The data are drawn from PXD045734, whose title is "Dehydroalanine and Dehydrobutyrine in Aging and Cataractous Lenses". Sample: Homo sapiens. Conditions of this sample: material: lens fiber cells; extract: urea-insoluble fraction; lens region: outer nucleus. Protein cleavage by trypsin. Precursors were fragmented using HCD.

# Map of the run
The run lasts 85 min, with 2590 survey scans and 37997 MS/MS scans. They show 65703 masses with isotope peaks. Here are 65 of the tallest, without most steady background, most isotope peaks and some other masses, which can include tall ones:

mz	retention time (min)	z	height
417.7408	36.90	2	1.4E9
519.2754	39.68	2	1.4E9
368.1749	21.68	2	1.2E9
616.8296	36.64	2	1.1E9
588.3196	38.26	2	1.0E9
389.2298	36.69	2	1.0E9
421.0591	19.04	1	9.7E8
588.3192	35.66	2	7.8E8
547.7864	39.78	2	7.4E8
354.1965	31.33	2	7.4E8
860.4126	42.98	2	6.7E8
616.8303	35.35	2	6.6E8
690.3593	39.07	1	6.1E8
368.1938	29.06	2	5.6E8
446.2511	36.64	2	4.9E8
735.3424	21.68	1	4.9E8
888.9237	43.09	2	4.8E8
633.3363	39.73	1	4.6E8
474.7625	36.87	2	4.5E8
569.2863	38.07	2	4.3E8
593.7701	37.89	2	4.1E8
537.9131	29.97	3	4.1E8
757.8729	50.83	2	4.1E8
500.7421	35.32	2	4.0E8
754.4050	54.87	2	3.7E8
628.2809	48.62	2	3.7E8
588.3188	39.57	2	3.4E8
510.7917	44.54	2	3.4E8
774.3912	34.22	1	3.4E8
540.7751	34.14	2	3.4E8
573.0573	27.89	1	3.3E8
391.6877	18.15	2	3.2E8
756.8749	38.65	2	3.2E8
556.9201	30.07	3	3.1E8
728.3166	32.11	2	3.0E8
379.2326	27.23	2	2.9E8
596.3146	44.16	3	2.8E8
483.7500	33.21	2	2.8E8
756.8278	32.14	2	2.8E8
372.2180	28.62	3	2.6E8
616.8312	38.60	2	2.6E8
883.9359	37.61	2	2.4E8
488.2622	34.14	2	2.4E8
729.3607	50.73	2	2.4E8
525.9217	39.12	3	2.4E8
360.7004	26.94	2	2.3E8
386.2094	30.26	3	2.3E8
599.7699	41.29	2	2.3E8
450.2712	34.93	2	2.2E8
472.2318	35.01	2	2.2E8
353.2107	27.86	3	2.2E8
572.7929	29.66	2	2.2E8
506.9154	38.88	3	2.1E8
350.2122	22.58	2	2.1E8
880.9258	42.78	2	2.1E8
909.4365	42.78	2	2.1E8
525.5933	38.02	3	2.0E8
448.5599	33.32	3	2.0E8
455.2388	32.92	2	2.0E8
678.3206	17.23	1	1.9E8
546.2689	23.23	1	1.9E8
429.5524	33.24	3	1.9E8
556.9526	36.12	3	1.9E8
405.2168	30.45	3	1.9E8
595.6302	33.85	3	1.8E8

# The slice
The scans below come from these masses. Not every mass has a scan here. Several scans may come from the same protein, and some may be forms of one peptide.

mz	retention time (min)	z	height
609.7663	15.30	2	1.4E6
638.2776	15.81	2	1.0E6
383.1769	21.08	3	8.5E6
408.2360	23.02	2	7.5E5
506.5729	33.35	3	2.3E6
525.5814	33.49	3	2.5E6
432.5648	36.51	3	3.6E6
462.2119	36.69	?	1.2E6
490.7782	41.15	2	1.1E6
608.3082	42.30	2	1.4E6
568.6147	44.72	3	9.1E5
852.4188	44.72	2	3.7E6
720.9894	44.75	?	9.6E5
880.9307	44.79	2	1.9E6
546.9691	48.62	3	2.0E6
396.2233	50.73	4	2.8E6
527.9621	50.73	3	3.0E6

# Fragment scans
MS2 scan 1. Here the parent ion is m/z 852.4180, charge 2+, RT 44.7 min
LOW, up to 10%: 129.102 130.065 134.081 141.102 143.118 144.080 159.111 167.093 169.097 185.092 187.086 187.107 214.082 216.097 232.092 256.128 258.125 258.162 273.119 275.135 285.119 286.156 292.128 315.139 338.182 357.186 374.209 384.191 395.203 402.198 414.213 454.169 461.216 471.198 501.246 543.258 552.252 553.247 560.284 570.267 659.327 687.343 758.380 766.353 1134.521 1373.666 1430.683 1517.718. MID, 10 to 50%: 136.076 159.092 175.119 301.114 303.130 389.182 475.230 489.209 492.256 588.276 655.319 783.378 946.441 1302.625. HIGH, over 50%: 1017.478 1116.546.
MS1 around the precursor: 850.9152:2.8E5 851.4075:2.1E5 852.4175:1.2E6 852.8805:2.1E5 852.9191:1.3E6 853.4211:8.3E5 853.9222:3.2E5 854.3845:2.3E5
Suggested sequence: VSSGAWVAYQYPGYR (99%)
From: Beta-crystallin A2 (CRYBA2, P53672)
Ion assignments:
175.119	y1
338.182	y2
395.203	y3
492.256	y4
655.319	y5
783.378	y6
946.441	y7
1017.478	y8
1116.546	y9
1302.625	y10
1373.666	y11
1430.683	y12
1517.718	y13
187.107	b2
402.198	b5
588.276	b6
687.343	b7
758.380	b8
475.230	y4-NH3
766.353	y6-NH3
169.097	b2-H2O
256.128	b3-H2O
384.191	b5-H2O
570.267	b6-H2O
159.111	a2
560.284	a6
214.082	int(SSG-H2O)
216.097	int(SGA)
232.092	int(SSG)
258.125	int(AW)
258.162	int(WV-CO)
286.156	int(WV)
292.128	int(YQ)
303.130	int(SSGA)
389.182	int(QYP)
414.213	int(GAWV)
136.076	imm. Y
159.092	imm. W

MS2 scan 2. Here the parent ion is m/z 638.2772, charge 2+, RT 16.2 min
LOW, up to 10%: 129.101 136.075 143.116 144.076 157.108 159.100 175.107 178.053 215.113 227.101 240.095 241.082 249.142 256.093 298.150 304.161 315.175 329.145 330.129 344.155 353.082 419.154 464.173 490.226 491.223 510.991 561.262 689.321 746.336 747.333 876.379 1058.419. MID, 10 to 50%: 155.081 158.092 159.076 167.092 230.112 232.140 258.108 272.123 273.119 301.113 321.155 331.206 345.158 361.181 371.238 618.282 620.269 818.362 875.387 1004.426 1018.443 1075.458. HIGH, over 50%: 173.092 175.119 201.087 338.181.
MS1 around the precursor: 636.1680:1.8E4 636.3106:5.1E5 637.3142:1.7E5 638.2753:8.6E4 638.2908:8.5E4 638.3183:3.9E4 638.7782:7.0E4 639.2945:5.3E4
Suggested sequence: AEASSDPGAEE[+57.0215]R (55%) / AEASSDPGAE[+57.0215]ER (15%) / something else (30%)
Too few site-determining ions to place the modification firmly.
From: Lymphocyte-specific protein 1 (LSP1, P33241), if the peptide is right
Ion assignments (top candidate):
175.119	y1
361.181	y2
490.226	y3
561.262	y4
618.282	y5
1004.426	y9
1075.458	y10
201.087	b2
272.123	b3
157.108	y1-H2O
158.092	y1-NH3
344.155	y2-NH3
173.092	a2
240.095	int(GAE-H2O)
258.108	int(GAE)

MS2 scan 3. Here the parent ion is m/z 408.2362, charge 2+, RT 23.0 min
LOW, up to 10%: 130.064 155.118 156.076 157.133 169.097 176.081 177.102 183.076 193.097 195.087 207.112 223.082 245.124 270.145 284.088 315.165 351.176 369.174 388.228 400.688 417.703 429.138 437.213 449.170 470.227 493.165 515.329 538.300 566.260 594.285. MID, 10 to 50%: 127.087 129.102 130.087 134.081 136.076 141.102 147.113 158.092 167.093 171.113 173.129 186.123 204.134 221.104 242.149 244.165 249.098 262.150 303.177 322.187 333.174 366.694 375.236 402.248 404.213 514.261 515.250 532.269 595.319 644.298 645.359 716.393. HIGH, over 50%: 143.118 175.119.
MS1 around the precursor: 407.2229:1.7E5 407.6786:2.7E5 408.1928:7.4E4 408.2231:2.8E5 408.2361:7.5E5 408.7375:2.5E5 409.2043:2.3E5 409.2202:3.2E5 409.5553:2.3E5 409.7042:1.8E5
Suggested sequence: VALQAE[+57.0215]K (75%) / something else (25%)
From: Pterin-4-alpha-carbinolamine dehydratase (PCBD1, P61457) (or a close relative), if the peptide is right
Ion assignments:
147.113	y1
333.174	y2
404.213	y3
532.269	y4
645.359	y5
716.393	y6
171.113	b2
129.102	y1-H2O
130.087	y1-NH3
315.165	y2-H2O
514.261	y4-H2O
515.250	y4-NH3
143.118	a2

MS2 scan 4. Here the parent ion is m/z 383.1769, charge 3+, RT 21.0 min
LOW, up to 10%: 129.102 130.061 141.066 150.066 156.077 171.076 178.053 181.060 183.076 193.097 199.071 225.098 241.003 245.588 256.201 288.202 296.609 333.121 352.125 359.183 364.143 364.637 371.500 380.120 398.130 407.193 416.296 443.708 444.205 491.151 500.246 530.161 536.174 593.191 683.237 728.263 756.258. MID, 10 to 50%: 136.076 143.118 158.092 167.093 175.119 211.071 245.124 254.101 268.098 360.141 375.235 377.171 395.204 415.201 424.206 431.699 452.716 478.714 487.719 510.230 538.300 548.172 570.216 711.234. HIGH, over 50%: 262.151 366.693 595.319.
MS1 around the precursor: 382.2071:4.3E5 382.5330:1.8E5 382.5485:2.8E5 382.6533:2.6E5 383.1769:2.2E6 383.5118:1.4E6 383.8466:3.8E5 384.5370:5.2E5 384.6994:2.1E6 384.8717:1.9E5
Suggested sequence: QDD[+57.0215]HGYISR (25%) / QD[+57.0215]DHGYISR (25%) / QDDH[+57.0215]GYISR (20%) / something else (30%)
Too few site-determining ions to place the modification firmly.
From: Alpha-crystallin A chain (CRYAA, P02489), if the peptide is right
Ion assignments (top candidate):
175.119	y1
262.151	y2
375.235	y3
538.300	y4
595.319	y5
366.693	y6++
452.716	y7++
510.230	y8++
158.092	y1-NH3
245.124	y2-NH3
443.708	y7-H2O++
444.205	y7-NH3++
398.130	b3-H2O
536.174	b4-NH3
268.098	b4-H2O++
593.191	b5-NH3
296.609	b5-H2O++
756.258	b6-NH3
377.171	precursor-H2O+++
136.076	imm. Y

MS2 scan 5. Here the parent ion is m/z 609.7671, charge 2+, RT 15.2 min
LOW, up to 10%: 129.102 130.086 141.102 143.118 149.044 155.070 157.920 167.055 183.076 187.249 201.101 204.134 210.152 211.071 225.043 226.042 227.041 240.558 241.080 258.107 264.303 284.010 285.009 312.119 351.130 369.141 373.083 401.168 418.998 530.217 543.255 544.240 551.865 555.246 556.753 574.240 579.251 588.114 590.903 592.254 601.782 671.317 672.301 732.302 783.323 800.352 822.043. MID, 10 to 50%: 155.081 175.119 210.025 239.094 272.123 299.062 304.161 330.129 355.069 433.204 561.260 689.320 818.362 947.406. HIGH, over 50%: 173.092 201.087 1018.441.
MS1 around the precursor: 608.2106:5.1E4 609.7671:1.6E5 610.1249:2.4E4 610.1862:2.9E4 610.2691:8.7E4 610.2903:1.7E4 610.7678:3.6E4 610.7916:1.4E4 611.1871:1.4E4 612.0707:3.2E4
Suggested sequence: AEASSDPGAEER (99%)
From: Lymphocyte-specific protein 1 (LSP1, P33241)
Ion assignments:
175.119	y1
304.161	y2
433.204	y3
561.260	y5
947.406	y9
1018.441	y10
201.087	b2
272.123	b3
543.255	y5-H2O
544.240	y5-NH3
183.076	b2-H2O
173.092	a2
155.081	int(PG)
258.107	int(GAE)
312.119	int(AEE-H2O)
330.129	int(AEE)

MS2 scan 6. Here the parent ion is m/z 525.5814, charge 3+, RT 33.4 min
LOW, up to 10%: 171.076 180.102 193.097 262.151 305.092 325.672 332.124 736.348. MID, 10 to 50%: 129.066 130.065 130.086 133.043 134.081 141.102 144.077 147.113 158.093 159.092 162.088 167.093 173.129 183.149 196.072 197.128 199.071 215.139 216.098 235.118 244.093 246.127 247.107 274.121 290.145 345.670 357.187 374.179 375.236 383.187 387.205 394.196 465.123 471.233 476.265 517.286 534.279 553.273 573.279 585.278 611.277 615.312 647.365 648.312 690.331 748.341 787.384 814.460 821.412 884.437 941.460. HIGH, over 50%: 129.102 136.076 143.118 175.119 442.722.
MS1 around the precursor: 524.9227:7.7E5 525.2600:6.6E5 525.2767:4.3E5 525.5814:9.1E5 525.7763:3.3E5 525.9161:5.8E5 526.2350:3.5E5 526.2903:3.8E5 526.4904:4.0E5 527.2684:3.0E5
Suggested sequence: [+57.0215]-SC[+57.0215]C[+57.0215]LIPPHSGAYR (90%)
From: Gamma-crystallin B (CRYGB, P07316)
Ion assignments:
175.119	y1
553.273	y5
690.331	y6
345.670	y6++
787.384	y7
394.196	y7++
884.437	y8
442.722	y8++
305.092	b2
465.123	b3
158.093	y1-NH3
216.098	int(SGA)
387.205	int(C[+57.0215]LI)
133.043	imm. C(cam)
136.076	imm. Y

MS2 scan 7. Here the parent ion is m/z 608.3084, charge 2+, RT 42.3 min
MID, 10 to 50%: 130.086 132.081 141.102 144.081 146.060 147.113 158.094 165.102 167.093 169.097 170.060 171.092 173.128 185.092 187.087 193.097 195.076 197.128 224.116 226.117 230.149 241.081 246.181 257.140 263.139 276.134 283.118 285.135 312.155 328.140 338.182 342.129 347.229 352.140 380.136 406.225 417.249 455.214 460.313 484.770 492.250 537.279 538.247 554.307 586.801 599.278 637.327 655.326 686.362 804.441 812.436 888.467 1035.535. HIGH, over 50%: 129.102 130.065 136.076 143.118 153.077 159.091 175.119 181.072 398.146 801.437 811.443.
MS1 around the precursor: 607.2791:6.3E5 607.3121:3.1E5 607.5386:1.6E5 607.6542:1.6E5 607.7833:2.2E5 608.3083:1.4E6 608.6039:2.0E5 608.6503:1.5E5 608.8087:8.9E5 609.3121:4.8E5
Suggested sequence: [+43.0058]-HFSPEDLTVK (90%)
From: Alpha-crystallin A chain (CRYAA, P02489)
Ion assignments:
147.113	y1
246.181	y2
347.229	y3
460.313	y4
801.437	y7
888.467	y8
1035.535	y9
181.072	b1
328.140	b2
129.102	y1-H2O
130.086	y1-NH3
153.077	a1
342.129	int(PED)
455.214	int(PEDL)
655.326	int(PEDLTV)

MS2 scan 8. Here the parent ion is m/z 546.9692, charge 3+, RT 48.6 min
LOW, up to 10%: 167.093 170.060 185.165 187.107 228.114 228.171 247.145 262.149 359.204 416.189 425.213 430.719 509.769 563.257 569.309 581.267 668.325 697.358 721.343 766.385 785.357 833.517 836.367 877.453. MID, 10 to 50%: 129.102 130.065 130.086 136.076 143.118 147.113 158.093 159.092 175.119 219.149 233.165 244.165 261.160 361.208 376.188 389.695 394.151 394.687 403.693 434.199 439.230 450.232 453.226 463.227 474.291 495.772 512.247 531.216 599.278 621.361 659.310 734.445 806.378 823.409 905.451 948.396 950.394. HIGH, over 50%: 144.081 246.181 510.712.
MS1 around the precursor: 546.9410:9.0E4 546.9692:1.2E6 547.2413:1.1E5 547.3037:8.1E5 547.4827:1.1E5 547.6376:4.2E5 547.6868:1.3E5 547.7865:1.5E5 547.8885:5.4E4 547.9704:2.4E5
Suggested sequence: [+57.0215]-SDRDKFVIFLDVK (45%) / SD[+57.0215]RDKFVIFLDVK (20%) / something else (35%)
Too few site-determining ions to place the modification firmly.
From: Alpha-crystallin A chain (CRYAA, P02489), if the peptide is right
Ion assignments (top candidate):
147.113	y1
246.181	y2
361.208	y3
474.291	y4
621.361	y5
734.445	y6
833.517	y7
416.189	b3
531.216	b4
659.310	b5
806.378	b6
403.693	b6++
905.451	b7
453.226	b7++
509.769	b8++
697.358	b11++
129.102	y1-H2O
130.086	y1-NH3
228.171	y2-H2O
394.687	b6-H2O++
877.453	a7
376.188	int(FLD)

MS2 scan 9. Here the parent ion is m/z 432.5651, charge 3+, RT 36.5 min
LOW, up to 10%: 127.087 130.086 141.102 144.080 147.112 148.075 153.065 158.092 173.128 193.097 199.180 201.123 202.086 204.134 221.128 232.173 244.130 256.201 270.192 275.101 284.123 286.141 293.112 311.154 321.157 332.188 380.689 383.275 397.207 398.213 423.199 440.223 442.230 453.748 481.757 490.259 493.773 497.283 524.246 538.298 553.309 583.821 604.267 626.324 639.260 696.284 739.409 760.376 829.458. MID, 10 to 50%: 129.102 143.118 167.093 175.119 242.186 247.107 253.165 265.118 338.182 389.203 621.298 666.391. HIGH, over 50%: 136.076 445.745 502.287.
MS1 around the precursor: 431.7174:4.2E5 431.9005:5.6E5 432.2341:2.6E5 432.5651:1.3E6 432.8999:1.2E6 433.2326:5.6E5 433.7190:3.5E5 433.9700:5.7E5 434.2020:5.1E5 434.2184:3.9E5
Suggested sequence: Q[+0.9840]YLLRPGEYR (99%)
From: Gamma-crystallin B (CRYGB, P07316)
Ion assignments:
175.119	y1
338.182	y2
524.246	y4
621.298	y5
311.154	y5++
389.203	y6++
445.745	y7++
502.287	y8++
583.821	y9++
293.112	b2
829.458	b7
158.092	y1-NH3
321.157	y2-NH3
604.267	y5-NH3
760.376	y6-NH3
380.689	y6-NH3++
493.773	y8-NH3++
275.101	b2-H2O
265.118	a2
270.192	int(LR)
284.123	int(PGE)
383.275	int(LLR)
440.223	int(RPGE)
136.076	imm. Y

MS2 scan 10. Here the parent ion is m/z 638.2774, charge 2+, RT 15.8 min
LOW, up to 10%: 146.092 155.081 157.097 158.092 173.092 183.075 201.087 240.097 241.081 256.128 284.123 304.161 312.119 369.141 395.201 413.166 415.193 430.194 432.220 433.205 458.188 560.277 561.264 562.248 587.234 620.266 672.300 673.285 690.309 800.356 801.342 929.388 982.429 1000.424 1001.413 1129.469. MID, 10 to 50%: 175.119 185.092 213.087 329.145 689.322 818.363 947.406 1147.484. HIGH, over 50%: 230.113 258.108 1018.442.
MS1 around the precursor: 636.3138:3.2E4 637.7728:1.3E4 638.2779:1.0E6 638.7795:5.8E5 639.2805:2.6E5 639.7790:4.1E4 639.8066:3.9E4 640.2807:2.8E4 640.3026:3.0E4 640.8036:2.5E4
Relative to scan 5, the neutral mass is about 57.02 Da heavier. Shared peaks include that scan's y1, y2, y3, y5, y9 and y10. Shifted by that mass: scan 5's b2 to 258.108, b3 to 329.145.
Suggested sequence: [+57.0215]-AEASSDPGAEER (75%) / something else (25%)
From: Lymphocyte-specific protein 1 (LSP1, P33241), if the peptide is right
Ion assignments:
175.119	y1
304.161	y2
433.205	y3
561.264	y5
947.406	y9
1018.442	y10
1147.484	y11
258.108	b2
329.145	b3
158.092	y1-NH3
415.193	y3-H2O
929.388	y9-H2O
1000.424	y10-H2O
1001.413	y10-NH3
1129.469	y11-H2O
240.097	b2-H2O
230.113	a2
155.081	int(PG)
173.092	int(EA-CO)
183.075	int(EA-H2O)
185.092	int(DP-CO)
201.087	int(EA)
213.087	int(DP)

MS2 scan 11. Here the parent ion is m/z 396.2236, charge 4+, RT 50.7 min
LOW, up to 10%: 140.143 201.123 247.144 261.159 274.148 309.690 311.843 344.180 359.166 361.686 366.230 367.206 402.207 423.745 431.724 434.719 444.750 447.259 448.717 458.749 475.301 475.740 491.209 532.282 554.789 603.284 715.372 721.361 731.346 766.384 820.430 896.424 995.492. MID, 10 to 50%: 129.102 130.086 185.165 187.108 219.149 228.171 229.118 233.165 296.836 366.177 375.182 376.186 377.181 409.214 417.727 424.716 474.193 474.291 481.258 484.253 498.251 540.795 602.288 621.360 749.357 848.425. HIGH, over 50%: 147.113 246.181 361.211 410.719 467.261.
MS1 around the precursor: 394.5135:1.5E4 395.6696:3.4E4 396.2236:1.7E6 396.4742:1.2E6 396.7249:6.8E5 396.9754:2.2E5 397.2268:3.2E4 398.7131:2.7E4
Suggested sequence: SDRDKFVIFLDVK (99%)
From: Alpha-crystallin A chain (CRYAA, P02489)
Ion assignments:
147.113	y1
246.181	y2
361.211	y3
474.291	y4
621.360	y5
359.166	b3
474.193	b4
602.288	b5
749.357	b6
375.182	b6++
848.425	b7
424.716	b7++
481.258	b8++
554.789	b9++
129.102	y1-H2O
130.086	y1-NH3
228.171	y2-H2O
344.180	y3-NH3
731.346	b6-H2O
366.177	b6-H2O++
721.361	a6
820.430	a7
201.123	int(LD-CO)
219.149	int(FV-CO)
229.118	int(LD)
233.165	int(IF-CO)
247.144	int(FV)
261.159	int(IF)
376.186	int(FLD)

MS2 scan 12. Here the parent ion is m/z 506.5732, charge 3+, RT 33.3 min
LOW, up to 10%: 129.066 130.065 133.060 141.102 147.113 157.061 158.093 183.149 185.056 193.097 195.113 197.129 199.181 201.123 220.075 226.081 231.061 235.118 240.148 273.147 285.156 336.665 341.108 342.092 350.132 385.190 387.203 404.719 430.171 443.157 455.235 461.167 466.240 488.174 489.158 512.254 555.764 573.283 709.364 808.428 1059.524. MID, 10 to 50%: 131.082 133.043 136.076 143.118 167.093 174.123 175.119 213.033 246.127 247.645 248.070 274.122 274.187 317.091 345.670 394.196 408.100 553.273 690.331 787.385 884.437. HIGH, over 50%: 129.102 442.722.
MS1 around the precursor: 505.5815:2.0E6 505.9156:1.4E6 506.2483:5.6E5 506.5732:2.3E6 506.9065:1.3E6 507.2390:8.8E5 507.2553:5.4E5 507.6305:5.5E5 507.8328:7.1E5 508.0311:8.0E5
Relative to scan 6, this peptide measures about 57.02 Da lighter. The peaks in common include scan 6's y1, y5, y6, y6++, y7, y7++, y8 and y8++. Shifted by that mass: that scan's b2 to 248.070, b3 to 408.100.
Suggested sequence: SC[+57.0215]C[+57.0215]LIPPHSGAYR (99%)
From: Gamma-crystallin B (CRYGB, P07316)
Ion assignments:
175.119	y1
466.240	y4
553.273	y5
690.331	y6
345.670	y6++
787.385	y7
394.196	y7++
884.437	y8
442.722	y8++
248.070	b2
408.100	b3
158.093	y1-NH3
336.665	y6-H2O++
385.190	y7-H2O++
220.075	a2
129.066	int(GA)
195.113	int(PP)
235.118	int(PH)
246.127	int(C[+57.0215]L-CO)
274.122	int(C[+57.0215]L)
387.203	int(C[+57.0215]LI)
133.043	imm. C(cam)
136.076	imm. Y

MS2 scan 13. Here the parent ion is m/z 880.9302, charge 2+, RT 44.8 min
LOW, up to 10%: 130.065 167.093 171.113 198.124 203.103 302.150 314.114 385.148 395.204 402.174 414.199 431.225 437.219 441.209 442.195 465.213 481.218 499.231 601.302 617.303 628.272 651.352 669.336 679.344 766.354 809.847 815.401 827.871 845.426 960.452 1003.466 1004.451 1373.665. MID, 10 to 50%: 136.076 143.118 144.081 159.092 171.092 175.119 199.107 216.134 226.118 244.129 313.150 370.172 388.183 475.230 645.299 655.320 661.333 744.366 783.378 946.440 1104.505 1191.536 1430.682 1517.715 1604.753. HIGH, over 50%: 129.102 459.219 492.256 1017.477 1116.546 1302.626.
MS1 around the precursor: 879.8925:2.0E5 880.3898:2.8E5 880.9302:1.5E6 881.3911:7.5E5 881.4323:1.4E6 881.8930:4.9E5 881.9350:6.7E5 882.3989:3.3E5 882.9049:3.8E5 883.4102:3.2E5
Against scan 1, the neutral mass is about 57.02 Da heavier. Recurring here: that scan's y6, y7, y8, y9, y10, y11, y12 and y13. Shifted by that mass: scan 1's b2 to 244.129, b5 to 459.219, b6 to 645.299, b7 to 744.366, b8 to 815.401.
Suggested sequence: [+57.0215]-VSSGAWVAYQYPGYR (65%) / something else (35%)
From: Beta-crystallin A2 (CRYBA2, P53672), if the peptide is right
Ion assignments:
175.119	y1
395.204	y3
492.256	y4
655.320	y5
783.378	y6
946.440	y7
1017.477	y8
1116.546	y9
1302.626	y10
1373.665	y11
1430.682	y12
1517.715	y13
1604.753	y14
244.129	b2
388.183	b4
459.219	b5
645.299	b6
744.366	b7
815.401	b8
475.230	y4-NH3
766.354	y6-NH3
465.213	y7-NH3++
226.118	b2-H2O
313.150	b3-H2O
370.172	b4-H2O
441.209	b5-H2O
960.452	b9-H2O
129.102	a1
216.134	a2
431.225	a5
617.303	a6
143.118	int(VA-CO)
171.113	int(VA)
402.174	int(SGAW)
136.076	imm. Y
159.092	imm. W

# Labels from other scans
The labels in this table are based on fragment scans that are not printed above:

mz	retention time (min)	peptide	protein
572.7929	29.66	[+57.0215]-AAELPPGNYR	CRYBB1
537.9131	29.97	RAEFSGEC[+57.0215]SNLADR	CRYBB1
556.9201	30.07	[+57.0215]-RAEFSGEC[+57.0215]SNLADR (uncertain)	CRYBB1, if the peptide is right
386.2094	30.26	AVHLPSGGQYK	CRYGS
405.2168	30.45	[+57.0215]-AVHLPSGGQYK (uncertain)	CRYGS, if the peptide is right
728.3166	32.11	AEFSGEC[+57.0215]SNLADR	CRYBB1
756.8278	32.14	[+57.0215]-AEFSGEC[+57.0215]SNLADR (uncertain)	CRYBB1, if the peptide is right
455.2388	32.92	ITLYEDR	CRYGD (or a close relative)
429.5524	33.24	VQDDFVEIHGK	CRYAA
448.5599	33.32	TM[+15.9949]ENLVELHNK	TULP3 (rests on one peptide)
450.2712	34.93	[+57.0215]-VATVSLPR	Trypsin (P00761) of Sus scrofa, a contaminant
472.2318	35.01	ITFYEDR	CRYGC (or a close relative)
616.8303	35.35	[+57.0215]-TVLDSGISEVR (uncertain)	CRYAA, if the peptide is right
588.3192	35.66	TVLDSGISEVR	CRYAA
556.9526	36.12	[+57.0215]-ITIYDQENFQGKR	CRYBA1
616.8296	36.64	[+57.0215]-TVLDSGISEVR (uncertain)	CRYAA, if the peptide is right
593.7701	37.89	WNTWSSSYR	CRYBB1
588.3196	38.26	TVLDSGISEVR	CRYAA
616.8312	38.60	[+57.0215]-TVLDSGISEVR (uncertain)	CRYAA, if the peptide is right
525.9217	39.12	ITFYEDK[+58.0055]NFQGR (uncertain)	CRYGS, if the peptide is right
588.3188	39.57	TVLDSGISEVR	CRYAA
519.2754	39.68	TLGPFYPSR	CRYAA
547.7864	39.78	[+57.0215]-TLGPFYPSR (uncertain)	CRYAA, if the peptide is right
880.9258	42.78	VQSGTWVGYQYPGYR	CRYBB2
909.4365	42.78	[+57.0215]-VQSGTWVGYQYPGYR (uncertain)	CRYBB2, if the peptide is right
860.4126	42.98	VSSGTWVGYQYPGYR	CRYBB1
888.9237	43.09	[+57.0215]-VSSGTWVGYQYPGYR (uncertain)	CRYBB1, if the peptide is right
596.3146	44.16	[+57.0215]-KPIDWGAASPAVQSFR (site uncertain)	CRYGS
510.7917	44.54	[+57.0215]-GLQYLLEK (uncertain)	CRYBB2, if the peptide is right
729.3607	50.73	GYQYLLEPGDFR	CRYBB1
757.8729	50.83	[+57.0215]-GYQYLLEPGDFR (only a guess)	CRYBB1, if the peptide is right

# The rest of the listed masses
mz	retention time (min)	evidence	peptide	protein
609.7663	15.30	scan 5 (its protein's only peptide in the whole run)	AEASSDPGAEER	LSP1 (rests on one peptide)
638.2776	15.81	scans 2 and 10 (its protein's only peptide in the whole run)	[+57.0215]-AEASSDPGAEER (uncertain)	LSP1, if the peptide is right (rests on one peptide)
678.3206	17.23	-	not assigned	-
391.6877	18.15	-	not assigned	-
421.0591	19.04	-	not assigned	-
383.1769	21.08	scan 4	QDD[+57.0215]HGYISR (only a guess)	CRYAA, if the peptide is right
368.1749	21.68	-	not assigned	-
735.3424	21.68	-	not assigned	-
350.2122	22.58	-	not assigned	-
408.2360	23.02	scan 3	VALQAE[+57.0215]K (uncertain)	PCBD1 (or a close relative), if the peptide is right
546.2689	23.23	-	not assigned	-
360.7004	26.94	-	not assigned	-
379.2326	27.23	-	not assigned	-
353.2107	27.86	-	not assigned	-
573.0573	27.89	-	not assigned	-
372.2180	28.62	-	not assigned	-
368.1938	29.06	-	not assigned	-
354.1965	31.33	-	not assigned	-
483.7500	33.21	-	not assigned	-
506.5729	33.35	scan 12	SC[+57.0215]C[+57.0215]LIPPHSGAYR	CRYGB
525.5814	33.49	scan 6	[+57.0215]-SC[+57.0215]C[+57.0215]LIPPHSGAYR	CRYGB
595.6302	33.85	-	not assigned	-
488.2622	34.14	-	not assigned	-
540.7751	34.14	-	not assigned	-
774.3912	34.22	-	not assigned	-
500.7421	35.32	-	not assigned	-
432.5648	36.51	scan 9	Q[+0.9840]YLLRPGEYR	CRYGB
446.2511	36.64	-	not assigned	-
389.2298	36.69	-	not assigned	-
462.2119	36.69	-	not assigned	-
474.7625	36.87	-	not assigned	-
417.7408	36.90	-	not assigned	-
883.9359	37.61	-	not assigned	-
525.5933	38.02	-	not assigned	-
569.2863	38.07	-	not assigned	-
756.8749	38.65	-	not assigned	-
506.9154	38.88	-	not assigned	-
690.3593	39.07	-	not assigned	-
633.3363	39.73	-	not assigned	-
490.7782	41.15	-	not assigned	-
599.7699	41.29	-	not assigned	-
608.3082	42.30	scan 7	[+43.0058]-HFSPEDLTVK	CRYAA
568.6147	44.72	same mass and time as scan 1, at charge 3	VSSGAWVAYQYPGYR	CRYBA2
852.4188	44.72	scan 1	VSSGAWVAYQYPGYR	CRYBA2
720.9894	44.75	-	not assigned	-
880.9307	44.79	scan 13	[+57.0215]-VSSGAWVAYQYPGYR (uncertain)	CRYBA2, if the peptide is right
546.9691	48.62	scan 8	[+57.0215]-SDRDKFVIFLDVK (only a guess)	CRYAA, if the peptide is right
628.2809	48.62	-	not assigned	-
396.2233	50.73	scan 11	SDRDKFVIFLDVK	CRYAA
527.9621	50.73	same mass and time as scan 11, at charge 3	SDRDKFVIFLDVK	CRYAA
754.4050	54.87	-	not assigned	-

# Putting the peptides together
- Scans 6, 9 and 12: 2 peptides of Gamma-crystallin B (CRYGB, P07316). These scans cover residues 78-90 and 144-153 of its 175 residues.
- Scans 7 and 11: 2 peptides of Alpha-crystallin A chain (CRYAA, P02489). These scans cover residues 66-88 of its 173 residues. Scans 4 and 8 may belong here too.